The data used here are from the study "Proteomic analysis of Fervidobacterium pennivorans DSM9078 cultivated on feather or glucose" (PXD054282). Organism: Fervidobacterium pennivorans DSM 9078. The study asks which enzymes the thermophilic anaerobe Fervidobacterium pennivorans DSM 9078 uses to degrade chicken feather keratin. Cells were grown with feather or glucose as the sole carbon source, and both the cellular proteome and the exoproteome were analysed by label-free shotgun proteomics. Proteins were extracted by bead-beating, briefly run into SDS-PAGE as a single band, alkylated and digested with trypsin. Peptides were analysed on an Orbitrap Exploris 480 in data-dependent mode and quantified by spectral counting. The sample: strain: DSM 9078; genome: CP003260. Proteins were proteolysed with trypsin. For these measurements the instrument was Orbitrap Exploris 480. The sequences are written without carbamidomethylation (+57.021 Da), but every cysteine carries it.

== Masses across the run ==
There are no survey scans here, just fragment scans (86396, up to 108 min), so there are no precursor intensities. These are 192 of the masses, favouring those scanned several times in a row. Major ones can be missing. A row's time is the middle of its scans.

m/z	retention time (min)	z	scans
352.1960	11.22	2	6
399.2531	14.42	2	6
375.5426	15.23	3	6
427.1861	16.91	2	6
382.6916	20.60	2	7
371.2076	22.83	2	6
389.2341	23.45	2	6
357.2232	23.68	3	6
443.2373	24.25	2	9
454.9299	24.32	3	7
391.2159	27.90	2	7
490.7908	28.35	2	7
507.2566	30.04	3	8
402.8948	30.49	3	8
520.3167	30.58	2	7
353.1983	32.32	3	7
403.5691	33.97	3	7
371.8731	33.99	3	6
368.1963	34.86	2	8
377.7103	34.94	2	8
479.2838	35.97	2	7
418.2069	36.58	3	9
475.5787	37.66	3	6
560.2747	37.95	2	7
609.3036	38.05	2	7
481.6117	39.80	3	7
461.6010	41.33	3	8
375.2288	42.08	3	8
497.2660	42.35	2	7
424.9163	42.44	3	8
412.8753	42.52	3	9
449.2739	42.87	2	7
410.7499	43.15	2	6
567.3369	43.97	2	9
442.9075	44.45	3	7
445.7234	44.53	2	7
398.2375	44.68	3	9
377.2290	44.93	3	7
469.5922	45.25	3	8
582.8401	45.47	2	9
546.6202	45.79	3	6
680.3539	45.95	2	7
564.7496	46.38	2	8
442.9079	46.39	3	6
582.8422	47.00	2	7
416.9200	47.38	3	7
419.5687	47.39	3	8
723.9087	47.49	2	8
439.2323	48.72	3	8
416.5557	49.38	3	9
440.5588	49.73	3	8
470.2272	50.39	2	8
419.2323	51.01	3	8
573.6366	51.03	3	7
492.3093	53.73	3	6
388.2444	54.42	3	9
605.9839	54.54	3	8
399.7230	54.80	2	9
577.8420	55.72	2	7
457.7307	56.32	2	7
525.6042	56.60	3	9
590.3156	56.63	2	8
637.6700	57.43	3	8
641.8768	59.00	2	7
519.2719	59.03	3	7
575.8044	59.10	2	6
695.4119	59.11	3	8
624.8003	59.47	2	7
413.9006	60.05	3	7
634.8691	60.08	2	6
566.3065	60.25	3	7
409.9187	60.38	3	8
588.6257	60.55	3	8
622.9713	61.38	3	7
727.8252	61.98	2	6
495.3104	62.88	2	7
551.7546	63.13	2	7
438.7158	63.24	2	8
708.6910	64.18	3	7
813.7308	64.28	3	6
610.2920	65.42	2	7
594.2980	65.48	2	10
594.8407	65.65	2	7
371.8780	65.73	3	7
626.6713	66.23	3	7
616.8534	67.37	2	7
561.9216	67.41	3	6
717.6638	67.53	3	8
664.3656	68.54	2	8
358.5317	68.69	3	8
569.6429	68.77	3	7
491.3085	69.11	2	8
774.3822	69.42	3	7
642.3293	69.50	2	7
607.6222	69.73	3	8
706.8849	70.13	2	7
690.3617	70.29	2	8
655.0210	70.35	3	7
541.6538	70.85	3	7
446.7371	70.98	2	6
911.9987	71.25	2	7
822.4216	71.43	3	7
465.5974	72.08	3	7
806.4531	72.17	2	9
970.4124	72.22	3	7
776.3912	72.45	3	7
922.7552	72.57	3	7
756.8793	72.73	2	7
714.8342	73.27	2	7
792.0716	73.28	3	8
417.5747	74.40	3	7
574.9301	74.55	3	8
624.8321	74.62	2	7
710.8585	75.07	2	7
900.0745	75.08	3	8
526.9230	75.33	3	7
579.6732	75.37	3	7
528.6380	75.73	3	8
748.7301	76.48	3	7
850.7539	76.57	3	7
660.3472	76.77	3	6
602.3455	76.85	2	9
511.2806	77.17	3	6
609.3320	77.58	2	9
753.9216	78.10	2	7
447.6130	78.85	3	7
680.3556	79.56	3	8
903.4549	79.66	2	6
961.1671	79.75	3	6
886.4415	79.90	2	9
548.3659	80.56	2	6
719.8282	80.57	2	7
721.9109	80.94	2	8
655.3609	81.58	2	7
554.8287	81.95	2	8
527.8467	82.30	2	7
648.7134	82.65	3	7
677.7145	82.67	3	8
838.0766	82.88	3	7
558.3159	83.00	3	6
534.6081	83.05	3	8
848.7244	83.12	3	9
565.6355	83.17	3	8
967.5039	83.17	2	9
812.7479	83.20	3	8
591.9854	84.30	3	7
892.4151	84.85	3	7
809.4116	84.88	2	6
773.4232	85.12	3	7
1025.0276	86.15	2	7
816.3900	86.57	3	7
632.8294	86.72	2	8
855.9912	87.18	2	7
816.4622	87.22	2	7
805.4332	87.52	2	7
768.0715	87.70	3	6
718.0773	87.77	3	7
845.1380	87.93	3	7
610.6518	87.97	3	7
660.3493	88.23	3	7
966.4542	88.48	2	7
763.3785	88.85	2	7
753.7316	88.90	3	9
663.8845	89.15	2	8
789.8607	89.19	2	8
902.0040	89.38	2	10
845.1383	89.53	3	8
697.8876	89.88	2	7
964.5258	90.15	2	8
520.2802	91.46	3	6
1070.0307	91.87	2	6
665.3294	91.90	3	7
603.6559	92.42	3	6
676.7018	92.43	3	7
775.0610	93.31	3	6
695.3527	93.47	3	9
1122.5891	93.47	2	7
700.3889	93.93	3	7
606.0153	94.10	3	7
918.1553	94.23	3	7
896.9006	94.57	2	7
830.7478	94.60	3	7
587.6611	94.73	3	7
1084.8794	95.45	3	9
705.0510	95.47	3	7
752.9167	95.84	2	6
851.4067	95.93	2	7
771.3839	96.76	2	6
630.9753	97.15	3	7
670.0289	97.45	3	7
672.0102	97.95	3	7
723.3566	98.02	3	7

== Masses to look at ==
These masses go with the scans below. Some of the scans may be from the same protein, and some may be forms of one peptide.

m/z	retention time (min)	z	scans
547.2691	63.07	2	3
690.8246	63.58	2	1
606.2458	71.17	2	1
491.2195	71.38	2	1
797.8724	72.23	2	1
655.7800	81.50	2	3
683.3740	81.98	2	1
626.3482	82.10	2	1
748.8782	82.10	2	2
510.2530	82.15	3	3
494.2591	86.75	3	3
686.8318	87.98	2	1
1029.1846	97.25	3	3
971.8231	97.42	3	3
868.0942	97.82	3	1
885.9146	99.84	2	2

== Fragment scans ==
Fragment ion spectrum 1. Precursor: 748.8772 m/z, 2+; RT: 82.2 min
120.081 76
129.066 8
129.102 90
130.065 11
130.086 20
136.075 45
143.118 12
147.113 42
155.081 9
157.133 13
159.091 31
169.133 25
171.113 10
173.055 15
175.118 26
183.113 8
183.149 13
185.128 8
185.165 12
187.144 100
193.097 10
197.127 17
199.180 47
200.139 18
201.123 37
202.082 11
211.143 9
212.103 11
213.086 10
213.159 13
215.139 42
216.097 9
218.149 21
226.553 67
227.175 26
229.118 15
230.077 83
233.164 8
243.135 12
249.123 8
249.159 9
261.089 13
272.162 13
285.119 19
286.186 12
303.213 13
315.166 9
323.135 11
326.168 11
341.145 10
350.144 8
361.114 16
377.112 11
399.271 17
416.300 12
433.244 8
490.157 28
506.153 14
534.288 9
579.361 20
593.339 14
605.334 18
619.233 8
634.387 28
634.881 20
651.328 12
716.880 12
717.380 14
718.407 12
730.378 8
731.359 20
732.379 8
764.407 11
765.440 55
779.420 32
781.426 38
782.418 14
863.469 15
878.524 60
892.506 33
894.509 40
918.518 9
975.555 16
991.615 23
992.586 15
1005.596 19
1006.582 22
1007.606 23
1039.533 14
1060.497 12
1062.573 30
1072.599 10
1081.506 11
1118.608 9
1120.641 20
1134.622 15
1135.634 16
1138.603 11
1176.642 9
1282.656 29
Candidate: DGGM(+15.99)EIIWYLRK
ID confidence: 0.90
From: ABC-type dipeptide transport system, periplasmic component (Ferpe_1837, H9UEE5)
Marked peaks: 129.102 = y1-H2O, 130.086 = y1-NH3, 136.075 = imm. Y, 147.113 = y1, 159.091 = imm. W, 173.055 = b2, 202.082 = a3, 230.077 = b3, 286.186 = y2-NH3, 303.213 = y2, 377.112 = b4, 399.271 = y3-NH3, 416.300 = y3, 506.153 = b5, 579.361 = y4, 619.233 = b6, 716.880 = prec-CH4SO++, 717.380 = prec-CH4SO++ isotope, 765.440 = y5, 878.524 = y6, 991.615 = y7, 1120.641 = y8

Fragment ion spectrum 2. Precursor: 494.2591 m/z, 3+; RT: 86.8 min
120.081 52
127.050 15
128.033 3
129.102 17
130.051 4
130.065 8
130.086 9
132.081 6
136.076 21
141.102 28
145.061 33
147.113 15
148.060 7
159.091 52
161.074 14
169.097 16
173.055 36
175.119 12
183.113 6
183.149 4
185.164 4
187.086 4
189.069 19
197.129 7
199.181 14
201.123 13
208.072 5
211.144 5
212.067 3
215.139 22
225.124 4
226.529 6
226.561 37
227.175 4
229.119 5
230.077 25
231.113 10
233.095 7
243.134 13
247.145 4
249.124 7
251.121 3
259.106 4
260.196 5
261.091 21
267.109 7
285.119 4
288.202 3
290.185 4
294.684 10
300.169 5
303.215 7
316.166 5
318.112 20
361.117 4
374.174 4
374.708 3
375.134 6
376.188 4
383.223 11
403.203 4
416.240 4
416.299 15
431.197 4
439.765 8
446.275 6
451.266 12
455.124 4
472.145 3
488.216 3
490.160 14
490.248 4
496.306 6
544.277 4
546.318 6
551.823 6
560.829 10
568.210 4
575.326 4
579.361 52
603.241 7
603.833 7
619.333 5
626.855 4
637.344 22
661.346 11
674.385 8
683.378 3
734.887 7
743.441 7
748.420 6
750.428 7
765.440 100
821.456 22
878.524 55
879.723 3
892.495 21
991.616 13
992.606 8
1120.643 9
Against scan 1, this peptide measures about 15.98 Da lighter. Shared peaks include scan 1's y1, y2, y3, y4, y5, y6, y7 and y8. Shifted by that mass: that scan's b5 to 490.160, b6 to 603.241.
Candidate: DGGMEIIWYLRK
ID confidence: 0.99
From: ABC-type dipeptide transport system, periplasmic component (Ferpe_1837, H9UEE5)
Marked peaks: 129.102 = y1-H2O, 130.086 = y1-NH3, 136.076 = imm. Y, 145.061 = a2, 147.113 = y1, 159.091 = imm. W, 161.074 = int GM-CO, 173.055 = b2, 189.069 = int GM, 199.181 = int II-CO, 212.067 = b3-H2O, 215.139 = int EI-CO, 225.124 = int EI-H2O, 227.175 = int II, 230.077 = b3, 233.095 = int ME-CO, 243.134 = int EI, 261.091 = int ME, 290.185 = y4++, 300.169 = int IW, 303.215 = y2, 318.112 = int GME, 361.117 = b4, 374.174 = int MEI, 374.708 = y5-NH3++, 375.134 = int GGME, 383.223 = y5++, 416.299 = y3, 431.197 = int GMEI, 439.765 = y6++, 472.145 = b5-H2O, 490.160 = b5, 496.306 = y7++, 551.823 = y8-H2O++, 560.829 = y8++, 579.361 = y4, 603.241 = b6, 619.333 = int WYLR, 683.378 = y11++, 748.420 = y5-NH3, 765.440 = y5, 878.524 = y6, 991.616 = y7, 1120.643 = y8

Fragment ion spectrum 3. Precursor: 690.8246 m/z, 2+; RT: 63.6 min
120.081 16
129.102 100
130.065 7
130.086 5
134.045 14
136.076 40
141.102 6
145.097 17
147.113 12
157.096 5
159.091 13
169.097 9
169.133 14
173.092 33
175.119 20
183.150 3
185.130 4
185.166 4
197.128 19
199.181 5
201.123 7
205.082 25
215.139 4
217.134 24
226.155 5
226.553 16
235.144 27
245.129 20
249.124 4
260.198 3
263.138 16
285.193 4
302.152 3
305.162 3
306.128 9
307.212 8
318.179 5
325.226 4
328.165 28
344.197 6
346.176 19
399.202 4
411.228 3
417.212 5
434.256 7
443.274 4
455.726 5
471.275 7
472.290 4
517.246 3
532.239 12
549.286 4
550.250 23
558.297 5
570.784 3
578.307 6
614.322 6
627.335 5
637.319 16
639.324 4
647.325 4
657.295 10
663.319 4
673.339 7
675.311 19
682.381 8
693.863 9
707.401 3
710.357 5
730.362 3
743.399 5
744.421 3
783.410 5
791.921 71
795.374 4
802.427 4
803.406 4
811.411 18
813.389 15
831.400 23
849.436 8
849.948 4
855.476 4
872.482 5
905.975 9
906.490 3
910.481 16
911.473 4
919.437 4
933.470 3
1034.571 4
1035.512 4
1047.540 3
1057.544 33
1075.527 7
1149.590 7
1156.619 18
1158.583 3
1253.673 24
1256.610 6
Candidate: GVKWSDGTPFTAD
ID confidence: 0.99
From: ABC-type dipeptide transport system, periplasmic component (Ferpe_1837, H9UEE5)
Marked peaks: 120.081 = imm. F, 129.102 = a2, 134.045 = y1, 157.096 = b2, 159.091 = imm. W, 205.082 = y2, 285.193 = b3, 306.128 = y3, 328.165 = b6-H2O++, 346.176 = int TPF, 417.212 = int PFTA, 443.274 = a4, 455.726 = b9-H2O++, 471.275 = b4, 532.239 = y5-H2O, 550.250 = y5, 558.297 = b5, 673.339 = b6, 730.362 = b7, 803.406 = a8, 813.389 = b8-H2O, 831.400 = b8, 1075.527 = b10

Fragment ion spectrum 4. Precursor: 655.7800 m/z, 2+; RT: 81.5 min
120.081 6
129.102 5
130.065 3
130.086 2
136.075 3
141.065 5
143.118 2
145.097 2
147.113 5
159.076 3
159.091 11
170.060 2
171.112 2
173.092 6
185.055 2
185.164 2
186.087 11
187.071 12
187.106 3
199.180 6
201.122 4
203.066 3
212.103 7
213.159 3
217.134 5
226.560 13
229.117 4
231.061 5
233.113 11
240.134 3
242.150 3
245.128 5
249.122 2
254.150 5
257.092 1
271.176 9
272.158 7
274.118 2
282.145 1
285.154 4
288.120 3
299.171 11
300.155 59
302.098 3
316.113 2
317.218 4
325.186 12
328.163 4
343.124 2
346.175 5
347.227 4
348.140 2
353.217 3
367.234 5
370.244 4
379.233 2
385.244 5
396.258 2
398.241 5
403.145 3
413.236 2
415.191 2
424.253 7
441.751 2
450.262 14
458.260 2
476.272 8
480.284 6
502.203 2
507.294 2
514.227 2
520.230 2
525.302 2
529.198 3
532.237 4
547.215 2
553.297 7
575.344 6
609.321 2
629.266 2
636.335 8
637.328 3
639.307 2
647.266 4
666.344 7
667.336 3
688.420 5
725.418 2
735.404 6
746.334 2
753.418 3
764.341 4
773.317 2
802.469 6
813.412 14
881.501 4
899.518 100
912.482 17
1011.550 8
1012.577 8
Candidate: WSDGTPFTADDV
ID confidence: 0.70
From: ABC-type dipeptide transport system, periplasmic component (Ferpe_1837, H9UEE5), if the peptide is right
Marked peaks: 120.081 = imm. F, 159.091 = imm. W, 233.113 = y2, 274.118 = b2, 348.140 = y3, 520.230 = y5, 529.198 = b5-H2O, 547.215 = b5, 647.266 = prec-NH3++, 746.334 = y7-H2O, 764.341 = y7, 773.317 = b7-H2O

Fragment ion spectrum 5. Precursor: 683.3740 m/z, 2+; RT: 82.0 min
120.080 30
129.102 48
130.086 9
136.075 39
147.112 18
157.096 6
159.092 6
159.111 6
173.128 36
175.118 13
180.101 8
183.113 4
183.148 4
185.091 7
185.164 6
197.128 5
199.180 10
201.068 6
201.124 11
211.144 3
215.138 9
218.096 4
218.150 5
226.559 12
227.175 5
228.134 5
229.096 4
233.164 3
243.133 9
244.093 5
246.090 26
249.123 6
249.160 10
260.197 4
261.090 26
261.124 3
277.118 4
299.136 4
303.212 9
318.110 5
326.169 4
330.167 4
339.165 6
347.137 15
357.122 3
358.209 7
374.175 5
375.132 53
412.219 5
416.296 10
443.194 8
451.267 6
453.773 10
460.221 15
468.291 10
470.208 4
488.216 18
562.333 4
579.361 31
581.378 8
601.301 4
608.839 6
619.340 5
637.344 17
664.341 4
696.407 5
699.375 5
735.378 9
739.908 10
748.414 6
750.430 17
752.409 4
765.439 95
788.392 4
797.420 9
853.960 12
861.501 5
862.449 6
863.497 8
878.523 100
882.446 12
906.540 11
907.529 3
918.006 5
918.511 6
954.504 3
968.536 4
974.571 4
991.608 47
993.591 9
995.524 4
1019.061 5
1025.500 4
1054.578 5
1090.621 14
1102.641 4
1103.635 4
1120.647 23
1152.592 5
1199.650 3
Compared with scan 2, the neutral mass is about 115.02 Da lighter. The peaks in common include scan 2's y1, y2, y3, y4, y5, y6, y7 and y8. Moved by the same mass: scan 2's b4 to 246.090 (b3 here), b5 to 375.132 (b4 here), b6 to 488.216 (b5 here).
Candidate: GGMEIIWYLRK
ID confidence: 0.99
From: ABC-type dipeptide transport system, periplasmic component (Ferpe_1837, H9UEE5)
Marked peaks: 129.102 = y1-H2O, 130.086 = y1-NH3, 136.075 = imm. Y, 147.112 = y1, 159.092 = imm. W, 199.180 = int II-CO, 215.138 = int EI-CO, 218.096 = a3, 227.175 = int II, 243.133 = int EI, 246.090 = b3, 261.090 = int ME, 303.212 = y2, 318.110 = int GME, 347.137 = a4, 357.122 = b4-H2O, 374.175 = int MEI, 375.132 = b4, 416.296 = y3, 460.221 = a5, 470.208 = b5-H2O, 488.216 = b5, 562.333 = y4-NH3, 579.361 = y4, 601.301 = b6, 748.414 = y5-NH3, 765.439 = y5, 861.501 = y6-NH3, 878.523 = y6, 974.571 = y7-NH3, 991.608 = y7, 1102.641 = y8-H2O, 1103.635 = y8-H2O isotope, 1120.647 = y8

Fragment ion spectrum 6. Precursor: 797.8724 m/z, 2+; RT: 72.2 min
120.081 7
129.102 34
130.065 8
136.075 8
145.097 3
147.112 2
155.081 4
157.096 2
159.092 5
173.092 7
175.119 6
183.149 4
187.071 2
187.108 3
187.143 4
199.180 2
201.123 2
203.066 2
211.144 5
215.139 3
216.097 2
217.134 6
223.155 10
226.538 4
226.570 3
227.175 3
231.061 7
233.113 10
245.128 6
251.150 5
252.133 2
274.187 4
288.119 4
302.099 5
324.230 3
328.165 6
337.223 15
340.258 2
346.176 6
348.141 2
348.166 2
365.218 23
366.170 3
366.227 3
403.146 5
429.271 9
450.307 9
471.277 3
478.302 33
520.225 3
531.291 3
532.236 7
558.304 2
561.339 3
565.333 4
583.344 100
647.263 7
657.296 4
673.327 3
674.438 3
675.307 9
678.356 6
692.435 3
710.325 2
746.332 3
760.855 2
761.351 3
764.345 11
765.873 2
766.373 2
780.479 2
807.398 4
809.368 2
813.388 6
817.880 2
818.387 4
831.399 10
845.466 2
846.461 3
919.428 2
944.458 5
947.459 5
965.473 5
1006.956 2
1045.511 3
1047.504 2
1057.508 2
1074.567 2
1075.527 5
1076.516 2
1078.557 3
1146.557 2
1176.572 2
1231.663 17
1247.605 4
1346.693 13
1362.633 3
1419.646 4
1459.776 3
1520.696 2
Compared with scan 3, the neutral mass is about 214.10 Da heavier. The peaks in common include that scan's b2, b4, b5, b6, b8 and b10. Shifted by that mass: scan 3's y1 to 348.141 (y3 here), y3 to 520.225 (y5 here), y5 to 764.345 (y7 here).
Candidate: GVKWSDGTPFTADDV
ID confidence: 0.99
From: ABC-type dipeptide transport system, periplasmic component (Ferpe_1837, H9UEE5)
Marked peaks: 120.081 = imm. F, 129.102 = a2, 157.096 = b2, 159.092 = imm. W, 233.113 = y2, 348.141 = y3, 471.277 = b4, 520.225 = y5, 558.304 = b5, 673.327 = b6, 746.332 = y7-H2O, 760.855 = y14-NH3++, 761.351 = y14-NH3++ isotope, 764.345 = y7, 813.388 = b8-H2O, 831.399 = b8, 1057.508 = b10-H2O, 1075.527 = b10, 1176.572 = b11, 1247.605 = b12, 1362.633 = b13, 1520.696 = y14-NH3

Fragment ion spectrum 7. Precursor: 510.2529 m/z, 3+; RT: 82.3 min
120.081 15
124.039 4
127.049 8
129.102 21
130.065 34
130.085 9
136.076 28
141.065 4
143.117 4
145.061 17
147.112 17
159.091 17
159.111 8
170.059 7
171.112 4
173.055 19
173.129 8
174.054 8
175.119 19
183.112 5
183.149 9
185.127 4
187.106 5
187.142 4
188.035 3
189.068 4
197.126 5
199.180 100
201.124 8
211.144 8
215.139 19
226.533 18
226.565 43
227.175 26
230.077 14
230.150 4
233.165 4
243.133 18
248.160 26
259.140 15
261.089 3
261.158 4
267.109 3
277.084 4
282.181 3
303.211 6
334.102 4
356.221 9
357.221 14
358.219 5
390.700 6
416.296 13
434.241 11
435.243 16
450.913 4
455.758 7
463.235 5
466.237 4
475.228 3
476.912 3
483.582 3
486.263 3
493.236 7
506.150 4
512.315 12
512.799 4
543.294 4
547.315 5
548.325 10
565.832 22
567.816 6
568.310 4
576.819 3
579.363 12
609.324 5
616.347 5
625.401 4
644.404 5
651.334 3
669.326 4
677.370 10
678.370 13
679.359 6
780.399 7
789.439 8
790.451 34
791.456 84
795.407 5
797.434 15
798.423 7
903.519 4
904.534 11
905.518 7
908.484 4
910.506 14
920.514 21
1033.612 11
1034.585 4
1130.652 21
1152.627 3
Against scan 1, the neutral mass is about 32.00 Da heavier. Recurring here: scan 1's b2, b3, b5, y1, y2, y3 and y4. Moved by the same mass: that scan's y5 to 797.434, y6 to 910.506, y8 to 1152.627.
Candidate: DGGM(+15.99)EIIW(+31.99)YLRK
ID confidence: 0.90
From: ABC-type dipeptide transport system, periplasmic component (Ferpe_1837, H9UEE5)
Marked peaks: 129.102 = y1-H2O, 130.085 = y1-NH3, 136.076 = imm. Y, 145.061 = a2, 147.112 = y1, 159.091 = imm. W, 173.055 = b2, 230.077 = b3, 303.211 = y2, 390.700 = y5-NH3++, 416.296 = y3, 455.758 = y6++, 506.150 = b5, 567.816 = y8-H2O++, 568.310 = y8-NH3++, 576.819 = y8++, 579.363 = y4, 780.399 = y5-NH3, 797.434 = y5, 910.506 = y6, 1152.627 = y8

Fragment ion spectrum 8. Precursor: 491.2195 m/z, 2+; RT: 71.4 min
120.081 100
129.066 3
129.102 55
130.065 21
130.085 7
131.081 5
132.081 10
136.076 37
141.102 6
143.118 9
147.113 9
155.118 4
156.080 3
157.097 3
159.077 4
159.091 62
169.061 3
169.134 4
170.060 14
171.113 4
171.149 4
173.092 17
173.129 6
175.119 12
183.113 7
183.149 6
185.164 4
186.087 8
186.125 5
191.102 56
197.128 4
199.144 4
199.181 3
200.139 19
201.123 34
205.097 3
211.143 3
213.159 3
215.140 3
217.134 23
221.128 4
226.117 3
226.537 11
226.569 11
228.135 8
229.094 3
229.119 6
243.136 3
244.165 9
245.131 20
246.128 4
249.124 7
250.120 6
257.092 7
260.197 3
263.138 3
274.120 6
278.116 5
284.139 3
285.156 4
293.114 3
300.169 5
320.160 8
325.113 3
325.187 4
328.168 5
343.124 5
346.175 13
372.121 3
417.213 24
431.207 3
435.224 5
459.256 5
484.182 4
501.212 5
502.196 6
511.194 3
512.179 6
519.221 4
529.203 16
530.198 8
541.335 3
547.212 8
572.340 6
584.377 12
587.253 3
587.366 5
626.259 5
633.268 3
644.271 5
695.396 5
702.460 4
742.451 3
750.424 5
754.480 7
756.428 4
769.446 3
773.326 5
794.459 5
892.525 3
Candidate: WSDGTPFTA
ID confidence: 0.95
From: ABC-type dipeptide transport system, periplasmic component (Ferpe_1837, H9UEE5)
Marked peaks: 120.081 = imm. F, 159.091 = imm. W, 173.092 = y2-H2O, 191.102 = y2, 246.128 = a2, 274.120 = b2, 320.160 = y3-H2O, 328.168 = int TPF-H2O, 346.175 = int TPF, 417.213 = y4-H2O, 435.224 = y4, 519.221 = a5, 529.203 = b5-H2O, 547.212 = b5, 626.259 = b6-H2O, 644.271 = b6, 773.326 = b7-H2O

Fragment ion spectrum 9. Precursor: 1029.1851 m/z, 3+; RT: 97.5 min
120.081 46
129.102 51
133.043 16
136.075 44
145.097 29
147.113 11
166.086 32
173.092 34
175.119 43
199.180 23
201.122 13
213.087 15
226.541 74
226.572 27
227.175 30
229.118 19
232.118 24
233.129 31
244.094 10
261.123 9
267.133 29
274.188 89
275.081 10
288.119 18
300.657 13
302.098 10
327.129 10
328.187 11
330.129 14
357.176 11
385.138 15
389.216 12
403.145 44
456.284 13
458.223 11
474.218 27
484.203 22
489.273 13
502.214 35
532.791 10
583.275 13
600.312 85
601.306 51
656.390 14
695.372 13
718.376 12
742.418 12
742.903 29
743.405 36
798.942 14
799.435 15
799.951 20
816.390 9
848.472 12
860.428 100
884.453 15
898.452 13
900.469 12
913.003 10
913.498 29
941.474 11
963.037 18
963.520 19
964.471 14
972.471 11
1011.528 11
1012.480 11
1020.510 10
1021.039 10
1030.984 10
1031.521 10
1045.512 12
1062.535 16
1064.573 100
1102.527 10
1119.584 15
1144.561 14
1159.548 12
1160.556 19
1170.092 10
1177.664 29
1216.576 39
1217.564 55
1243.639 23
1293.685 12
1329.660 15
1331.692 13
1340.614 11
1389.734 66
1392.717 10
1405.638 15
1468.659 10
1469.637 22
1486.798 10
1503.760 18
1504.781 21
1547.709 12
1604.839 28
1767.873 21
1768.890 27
Candidate: TADDVVFTLNEIYTNPDIPSSYKDVIR
ID confidence: 0.90
From: ABC-type dipeptide transport system, periplasmic component (Ferpe_1837, H9UEE5)
Marked peaks: 120.081 = imm. F, 136.075 = imm. Y, 145.097 = a2, 173.092 = b2, 175.119 = y1, 288.119 = b3, 302.098 = int ADD, 327.129 = int NPD, 328.187 = int DVI, 330.129 = int DDV, 357.176 = int LNE, 385.138 = b4-H2O, 403.145 = b4, 456.284 = int KDVI, 458.223 = int TLNE, 474.218 = a5, 484.203 = b5-H2O, 502.214 = b5, 532.791 = y9++, 583.275 = b6-H2O, 695.372 = y12++, 884.453 = y15++, 1062.535 = y18++, 1064.573 = y9, 1177.664 = y10, 1389.734 = y12, 1604.839 = y14, 1767.873 = y15, 1768.890 = y15 isotope

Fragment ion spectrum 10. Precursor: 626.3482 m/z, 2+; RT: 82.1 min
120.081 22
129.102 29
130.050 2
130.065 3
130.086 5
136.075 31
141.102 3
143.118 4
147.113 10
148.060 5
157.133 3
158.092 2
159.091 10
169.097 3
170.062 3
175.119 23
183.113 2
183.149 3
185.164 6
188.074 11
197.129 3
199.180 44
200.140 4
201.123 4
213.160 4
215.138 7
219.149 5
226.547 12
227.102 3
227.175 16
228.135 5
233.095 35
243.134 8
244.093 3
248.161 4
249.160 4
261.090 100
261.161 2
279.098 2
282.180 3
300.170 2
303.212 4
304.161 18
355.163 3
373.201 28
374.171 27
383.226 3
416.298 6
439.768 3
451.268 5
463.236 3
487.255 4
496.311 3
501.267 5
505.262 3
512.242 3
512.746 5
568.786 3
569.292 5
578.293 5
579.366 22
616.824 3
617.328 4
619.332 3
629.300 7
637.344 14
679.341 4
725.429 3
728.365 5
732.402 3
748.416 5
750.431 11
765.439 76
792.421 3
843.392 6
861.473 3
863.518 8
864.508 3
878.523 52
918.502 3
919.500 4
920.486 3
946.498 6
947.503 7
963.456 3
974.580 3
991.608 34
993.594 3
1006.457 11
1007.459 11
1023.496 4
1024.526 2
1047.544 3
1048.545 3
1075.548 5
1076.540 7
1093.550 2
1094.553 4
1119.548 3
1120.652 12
Compared with scan 5, the neutral mass is about 114.05 Da lighter. Shared peaks include scan 5's y1, y2, y3, y4, y5, y6, y7 and y8. Shifted by that mass: scan 5's b5 to 374.171 (b3 here), b6 to 487.255 (b4 here).
Candidate: MEIIWYLRK
ID confidence: 0.99
From: ABC-type dipeptide transport system, periplasmic component (Ferpe_1837, H9UEE5)
Marked peaks: 129.102 = y1-H2O, 130.086 = y1-NH3, 136.075 = imm. Y, 147.113 = y1, 159.091 = imm. W, 199.180 = int II-CO, 215.138 = int EI-CO, 227.175 = int II, 233.095 = a2, 243.134 = int EI, 261.090 = b2, 300.170 = int IW, 303.212 = y2, 374.171 = b3, 383.226 = y5++, 416.298 = y3, 439.768 = y6++, 463.236 = int IWY, 487.255 = b4, 496.311 = y7++, 579.366 = y4, 619.332 = int WYLR, 748.416 = y5-NH3, 765.439 = y5, 878.523 = y6, 974.580 = y7-NH3, 991.608 = y7, 1120.652 = y8

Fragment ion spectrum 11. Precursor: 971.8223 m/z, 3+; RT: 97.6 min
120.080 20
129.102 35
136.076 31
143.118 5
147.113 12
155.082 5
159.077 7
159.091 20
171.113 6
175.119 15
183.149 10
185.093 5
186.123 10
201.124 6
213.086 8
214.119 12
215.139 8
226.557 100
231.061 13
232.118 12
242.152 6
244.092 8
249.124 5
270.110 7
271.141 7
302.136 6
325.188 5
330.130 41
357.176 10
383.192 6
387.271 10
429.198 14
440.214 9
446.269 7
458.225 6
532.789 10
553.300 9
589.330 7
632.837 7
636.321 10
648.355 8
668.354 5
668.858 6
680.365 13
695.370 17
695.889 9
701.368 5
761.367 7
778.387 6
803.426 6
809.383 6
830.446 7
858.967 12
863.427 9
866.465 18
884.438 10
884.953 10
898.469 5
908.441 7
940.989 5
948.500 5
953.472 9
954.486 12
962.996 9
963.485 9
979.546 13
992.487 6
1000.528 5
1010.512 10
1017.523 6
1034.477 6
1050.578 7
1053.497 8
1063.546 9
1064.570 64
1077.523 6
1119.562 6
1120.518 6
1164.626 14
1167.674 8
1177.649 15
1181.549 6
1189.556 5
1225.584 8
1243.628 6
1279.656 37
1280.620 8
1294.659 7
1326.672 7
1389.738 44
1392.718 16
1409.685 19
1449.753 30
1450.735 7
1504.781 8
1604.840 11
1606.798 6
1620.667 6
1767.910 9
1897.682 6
Compared with scan 9, this peptide measures about 172.09 Da lighter. Shared peaks include scan 9's y9, y9++, y10, y12, y12++, y14, y15 and y15++. Shifted by that mass: scan 9's b4 to 231.061 (b2 here), b5 to 330.130 (b3 here).
Candidate: DDVVFTLNEIYTNPDIPSSYKDVIR
ID confidence: 0.90
From: ABC-type dipeptide transport system, periplasmic component (Ferpe_1837, H9UEE5)
Marked peaks: 120.080 = imm. F, 136.076 = imm. Y, 175.119 = y1, 231.061 = b2, 302.136 = a3, 330.130 = b3, 357.176 = int LNE, 387.271 = y3, 429.198 = b4, 440.214 = int NPDI, 458.225 = int TLNE, 532.789 = y9++, 589.330 = y10++, 695.370 = y12++, 884.438 = y15++, 940.989 = y16++, 1064.570 = y9, 1177.649 = y10, 1389.738 = y12, 1604.840 = y14, 1767.910 = y15

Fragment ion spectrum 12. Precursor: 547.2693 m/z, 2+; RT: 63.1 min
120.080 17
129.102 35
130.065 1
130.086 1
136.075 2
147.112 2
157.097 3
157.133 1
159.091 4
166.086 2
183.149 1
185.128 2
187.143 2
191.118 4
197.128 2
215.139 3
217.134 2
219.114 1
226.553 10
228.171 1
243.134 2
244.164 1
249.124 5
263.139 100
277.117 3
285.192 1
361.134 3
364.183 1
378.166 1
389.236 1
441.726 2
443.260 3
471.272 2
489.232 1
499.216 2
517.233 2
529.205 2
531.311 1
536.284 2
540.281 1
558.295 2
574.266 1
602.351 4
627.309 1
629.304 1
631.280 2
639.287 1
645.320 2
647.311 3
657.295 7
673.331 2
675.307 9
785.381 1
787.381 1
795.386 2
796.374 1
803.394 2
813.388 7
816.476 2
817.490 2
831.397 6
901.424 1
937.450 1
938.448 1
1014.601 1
Against scan 3, the neutral mass is about 287.11 Da lighter. Shared peaks include scan 3's b2, b3, b4, b6 and b8. Shifted by that mass: that scan's y5 to 263.139 (y2 here).
Candidate: GVKWSDGTPF
ID confidence: 0.99
From: ABC-type dipeptide transport system, periplasmic component (Ferpe_1837, H9UEE5)
Marked peaks: 120.080 = imm. F, 129.102 = a2, 157.097 = b2, 159.091 = imm. W, 166.086 = y1, 228.171 = int VK, 263.139 = y2, 285.192 = b3, 361.134 = int SDGT, 364.183 = y3, 471.272 = b4, 673.331 = b6, 813.388 = b8-H2O, 831.397 = b8, 937.450 = y8, 938.448 = y8 isotope

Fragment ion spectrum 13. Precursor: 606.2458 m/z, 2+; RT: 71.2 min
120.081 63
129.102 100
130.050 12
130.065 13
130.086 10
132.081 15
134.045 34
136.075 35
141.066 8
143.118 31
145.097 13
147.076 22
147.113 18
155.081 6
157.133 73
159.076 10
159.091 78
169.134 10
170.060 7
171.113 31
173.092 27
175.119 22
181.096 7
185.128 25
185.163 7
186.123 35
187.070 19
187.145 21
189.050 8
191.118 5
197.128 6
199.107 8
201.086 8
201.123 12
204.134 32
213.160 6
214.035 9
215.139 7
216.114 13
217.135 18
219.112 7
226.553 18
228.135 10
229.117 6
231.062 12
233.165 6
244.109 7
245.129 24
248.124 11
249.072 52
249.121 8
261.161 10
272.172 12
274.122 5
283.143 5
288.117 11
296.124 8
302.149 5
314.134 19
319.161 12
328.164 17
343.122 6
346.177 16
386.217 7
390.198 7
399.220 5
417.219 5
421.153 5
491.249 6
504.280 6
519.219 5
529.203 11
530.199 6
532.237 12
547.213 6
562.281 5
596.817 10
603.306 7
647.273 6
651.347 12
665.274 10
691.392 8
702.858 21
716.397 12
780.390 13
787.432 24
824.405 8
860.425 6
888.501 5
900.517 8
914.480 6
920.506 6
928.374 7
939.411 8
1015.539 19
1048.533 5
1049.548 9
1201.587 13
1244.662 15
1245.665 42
Relative to scan 8, this peptide measures about 230.05 Da heavier. The peaks in common include scan 8's b2 and b5. Moved by the same mass: that scan's y2 to 421.153 (y4 here), y4 to 665.274 (y6 here).
Candidate: WSDGTPFTADD
ID confidence: 0.75
From: ABC-type dipeptide transport system, periplasmic component (Ferpe_1837, H9UEE5), if the peptide is right
Marked peaks: 120.081 = imm. F, 134.045 = y1, 159.091 = imm. W, 231.062 = y2-H2O, 249.072 = y2, 274.122 = b2, 421.153 = y4, 519.219 = a5, 529.203 = b5-H2O, 547.213 = b5, 647.273 = y6-H2O, 665.274 = y6

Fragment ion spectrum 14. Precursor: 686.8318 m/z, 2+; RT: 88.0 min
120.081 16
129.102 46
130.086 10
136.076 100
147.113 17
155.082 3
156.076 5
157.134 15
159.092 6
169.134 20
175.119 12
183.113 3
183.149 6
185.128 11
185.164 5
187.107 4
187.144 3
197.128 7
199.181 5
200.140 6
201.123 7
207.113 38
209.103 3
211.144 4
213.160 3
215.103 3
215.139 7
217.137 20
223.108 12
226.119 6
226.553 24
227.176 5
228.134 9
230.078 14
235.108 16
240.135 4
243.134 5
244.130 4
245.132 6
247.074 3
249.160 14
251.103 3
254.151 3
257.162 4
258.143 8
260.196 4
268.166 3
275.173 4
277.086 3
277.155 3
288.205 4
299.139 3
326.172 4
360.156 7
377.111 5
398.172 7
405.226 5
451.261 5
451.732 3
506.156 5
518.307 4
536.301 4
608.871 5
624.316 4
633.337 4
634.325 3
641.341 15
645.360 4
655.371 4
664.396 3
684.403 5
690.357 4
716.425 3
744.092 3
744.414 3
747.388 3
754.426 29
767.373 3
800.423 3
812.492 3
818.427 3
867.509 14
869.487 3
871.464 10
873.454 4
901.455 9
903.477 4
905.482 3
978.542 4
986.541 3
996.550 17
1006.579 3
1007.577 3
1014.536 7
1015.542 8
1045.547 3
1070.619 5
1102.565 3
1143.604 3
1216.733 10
Against scan 1, the neutral mass is about 124.09 Da lighter. The peaks in common include scan 1's b3, b4 and b5. Shifted by that mass: scan 1's y5 to 641.341 (y4 here), y6 to 754.426 (y5 here), y7 to 867.509 (y6 here), y8 to 996.550 (y7 here).
Candidate: DGGM(+15.99)EIIW(+3.99)YLR
ID confidence: 0.90
From: ABC-type dipeptide transport system, periplasmic component (Ferpe_1837, H9UEE5)
Marked peaks: 136.076 = imm. Y, 159.092 = imm. W, 175.119 = y1, 230.078 = b3, 288.205 = y2, 377.111 = b4, 506.156 = b5, 624.316 = y4-NH3, 641.341 = y4, 754.426 = y5, 867.509 = y6, 978.542 = y7-H2O, 996.550 = y7

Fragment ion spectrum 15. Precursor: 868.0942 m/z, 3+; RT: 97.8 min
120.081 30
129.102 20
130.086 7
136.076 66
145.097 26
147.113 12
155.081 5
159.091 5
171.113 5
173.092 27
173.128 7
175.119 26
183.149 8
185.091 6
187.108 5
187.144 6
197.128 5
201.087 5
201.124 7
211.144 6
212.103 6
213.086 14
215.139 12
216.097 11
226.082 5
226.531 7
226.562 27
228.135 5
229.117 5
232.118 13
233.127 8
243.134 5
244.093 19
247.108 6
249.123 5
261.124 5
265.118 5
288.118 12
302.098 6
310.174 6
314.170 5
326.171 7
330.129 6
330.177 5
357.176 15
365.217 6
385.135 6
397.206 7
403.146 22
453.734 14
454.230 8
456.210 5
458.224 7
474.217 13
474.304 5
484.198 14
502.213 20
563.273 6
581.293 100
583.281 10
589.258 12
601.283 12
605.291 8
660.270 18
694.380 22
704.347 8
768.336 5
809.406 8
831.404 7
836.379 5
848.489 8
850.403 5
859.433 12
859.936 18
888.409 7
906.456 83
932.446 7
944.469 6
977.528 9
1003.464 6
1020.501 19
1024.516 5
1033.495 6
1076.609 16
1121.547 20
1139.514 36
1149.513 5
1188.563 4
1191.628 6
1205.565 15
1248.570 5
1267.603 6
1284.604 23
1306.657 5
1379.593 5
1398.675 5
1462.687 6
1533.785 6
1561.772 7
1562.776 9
Compared with scan 9, the neutral mass is about 483.27 Da lighter. Shared peaks include scan 9's b2, b3, b4 and b5. Moved by the same mass, divided by the ion's charge: scan 9's y9 to 581.293 (y5 here), y10 to 694.380 (y6 here), y12 to 906.456 (y8 here), y12++ to 453.734 (y8++ here), y14 to 1121.547 (y10 here).
Candidate: TADDVVFTLNEIYTNPDIPSSYK
ID confidence: 0.99
From: ABC-type dipeptide transport system, periplasmic component (Ferpe_1837, H9UEE5)
Marked peaks: 120.081 = imm. F, 129.102 = y1-H2O, 130.086 = y1-NH3, 136.076 = imm. Y, 145.097 = a2, 147.113 = y1, 155.081 = b2-H2O, 173.092 = b2, 183.149 = int IP-CO, 185.091 = int PS, 187.144 = int TL-CO, 197.128 = int TL-H2O, 201.124 = int DI-CO, 211.144 = int IP, 212.103 = int NP, 213.086 = int PD, 215.139 = int TL, 216.097 = int TN, 226.082 = int NE-H2O, 228.135 = int LN, 229.117 = int DI, 243.134 = int EI, 244.093 = int NE, 247.108 = int YT-H2O, 249.123 = int FT, 265.118 = int YT, 288.118 = b3, 302.098 = int ADD, 310.174 = y2, 314.170 = int DVV, 326.171 = int PDI, 330.129 = int DDV, 357.176 = int LNE, 385.135 = b4-H2O, 397.206 = y3, 403.146 = b4, 453.734 = y8++, 458.224 = int TLNE, 474.217 = a5, 484.198 = b5-H2O, 502.213 = b5, 563.273 = y5-H2O, 581.293 = y5, 583.281 = b6-H2O, 601.283 = b6, 694.380 = y6, 809.406 = y7, 906.456 = y8, 944.469 = b9-H2O, 1003.464 = y9-NH3, 1020.501 = y9, 1121.547 = y10, 1205.565 = b11, 1284.604 = y11

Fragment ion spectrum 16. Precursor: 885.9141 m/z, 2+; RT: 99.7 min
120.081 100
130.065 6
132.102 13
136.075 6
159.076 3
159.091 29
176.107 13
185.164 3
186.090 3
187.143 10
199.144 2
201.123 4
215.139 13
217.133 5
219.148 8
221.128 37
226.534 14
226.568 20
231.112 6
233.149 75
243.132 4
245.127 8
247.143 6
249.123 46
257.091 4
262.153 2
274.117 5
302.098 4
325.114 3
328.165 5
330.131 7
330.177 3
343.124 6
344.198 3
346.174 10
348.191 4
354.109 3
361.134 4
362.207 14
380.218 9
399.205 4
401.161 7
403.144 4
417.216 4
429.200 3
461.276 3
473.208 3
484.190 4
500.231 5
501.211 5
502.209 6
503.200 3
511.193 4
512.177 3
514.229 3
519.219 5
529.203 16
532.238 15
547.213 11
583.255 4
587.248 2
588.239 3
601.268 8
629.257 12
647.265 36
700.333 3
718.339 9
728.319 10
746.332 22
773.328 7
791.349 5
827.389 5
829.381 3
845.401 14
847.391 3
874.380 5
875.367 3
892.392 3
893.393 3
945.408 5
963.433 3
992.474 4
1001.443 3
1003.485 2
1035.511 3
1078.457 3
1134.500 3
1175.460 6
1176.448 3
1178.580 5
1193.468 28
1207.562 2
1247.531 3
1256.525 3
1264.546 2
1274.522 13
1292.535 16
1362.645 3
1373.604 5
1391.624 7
Candidate: WSDGTPFTADDVVFTL
ID confidence: 0.99
From: ABC-type dipeptide transport system, periplasmic component (Ferpe_1837, H9UEE5)
Marked peaks: 120.081 = imm. F, 132.102 = y1, 159.076 = int GT, 159.091 = imm. W, 199.144 = int VV, 215.139 = y2-H2O, 217.133 = int PF-CO, 219.148 = int VF-CO, 221.128 = int FT-CO, 231.112 = int FT-H2O, 233.149 = y2, 245.127 = int PF, 247.143 = int VF, 249.123 = int FT, 274.117 = b2, 302.098 = int ADD, 328.165 = int TPF-H2O, 330.131 = int DDV, 346.174 = int TPF, 348.191 = int VFT, 361.134 = int SDGT, 362.207 = y3-H2O, 380.218 = y3, 403.144 = int TADD, 429.200 = int DDVV, 461.276 = y4-H2O, 519.219 = a5, 529.203 = b5-H2O, 532.238 = int PFTAD, 547.213 = b5, 647.265 = int PFTADD, 773.328 = b7-H2O, 791.349 = b7, 874.380 = b8-H2O, 892.392 = b8, 945.408 = b9-H2O, 963.433 = b9, 1078.457 = b10, 1175.460 = b11-H2O, 1193.468 = b11, 1264.546 = a12, 1274.522 = b12-H2O, 1292.535 = b12, 1373.604 = b13-H2O, 1391.624 = b13

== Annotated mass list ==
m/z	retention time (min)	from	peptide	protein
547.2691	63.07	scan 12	GVKWSDGTPF	ABC-type dipeptide transport system, periplasmic component (H9UEE5)
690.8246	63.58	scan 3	GVKWSDGTPFTAD	ABC-type dipeptide transport system, periplasmic component (H9UEE5)
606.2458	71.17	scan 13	WSDGTPFTADD (uncertain)	ABC-type dipeptide transport system, periplasmic component (H9UEE5), if the peptide is right
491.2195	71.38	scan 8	WSDGTPFTA	ABC-type dipeptide transport system, periplasmic component (H9UEE5)
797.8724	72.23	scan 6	GVKWSDGTPFTADDV	ABC-type dipeptide transport system, periplasmic component (H9UEE5)
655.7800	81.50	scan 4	WSDGTPFTADDV (uncertain)	ABC-type dipeptide transport system, periplasmic component (H9UEE5), if the peptide is right
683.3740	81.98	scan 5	GGMEIIWYLRK	ABC-type dipeptide transport system, periplasmic component (H9UEE5)
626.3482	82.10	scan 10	MEIIWYLRK	ABC-type dipeptide transport system, periplasmic component (H9UEE5)
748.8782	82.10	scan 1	DGGM(+15.99)EIIWYLRK	ABC-type dipeptide transport system, periplasmic component (H9UEE5)
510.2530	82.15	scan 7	DGGM(+15.99)EIIW(+31.99)YLRK	ABC-type dipeptide transport system, periplasmic component (H9UEE5)
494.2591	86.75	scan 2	DGGMEIIWYLRK	ABC-type dipeptide transport system, periplasmic component (H9UEE5)
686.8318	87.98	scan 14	DGGM(+15.99)EIIW(+3.99)YLR	ABC-type dipeptide transport system, periplasmic component (H9UEE5)
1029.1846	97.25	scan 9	TADDVVFTLNEIYTNPDIPSSYKDVIR	ABC-type dipeptide transport system, periplasmic component (H9UEE5)
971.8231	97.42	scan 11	DDVVFTLNEIYTNPDIPSSYKDVIR	ABC-type dipeptide transport system, periplasmic component (H9UEE5)
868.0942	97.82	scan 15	TADDVVFTLNEIYTNPDIPSSYK	ABC-type dipeptide transport system, periplasmic component (H9UEE5)
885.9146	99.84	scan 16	WSDGTPFTADDVVFTL	ABC-type dipeptide transport system, periplasmic component (H9UEE5)

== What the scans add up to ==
- Scans 1, 2, 3, 5, 6, 7, 8, 9, 10, 11, 12, 14, 15 and 16: 12 peptides of ABC-type dipeptide transport system, periplasmic component (Ferpe_1837, H9UEE5). These scans cover residues 95-143 of its 577 residues. Scans 4 and 13 may belong here too.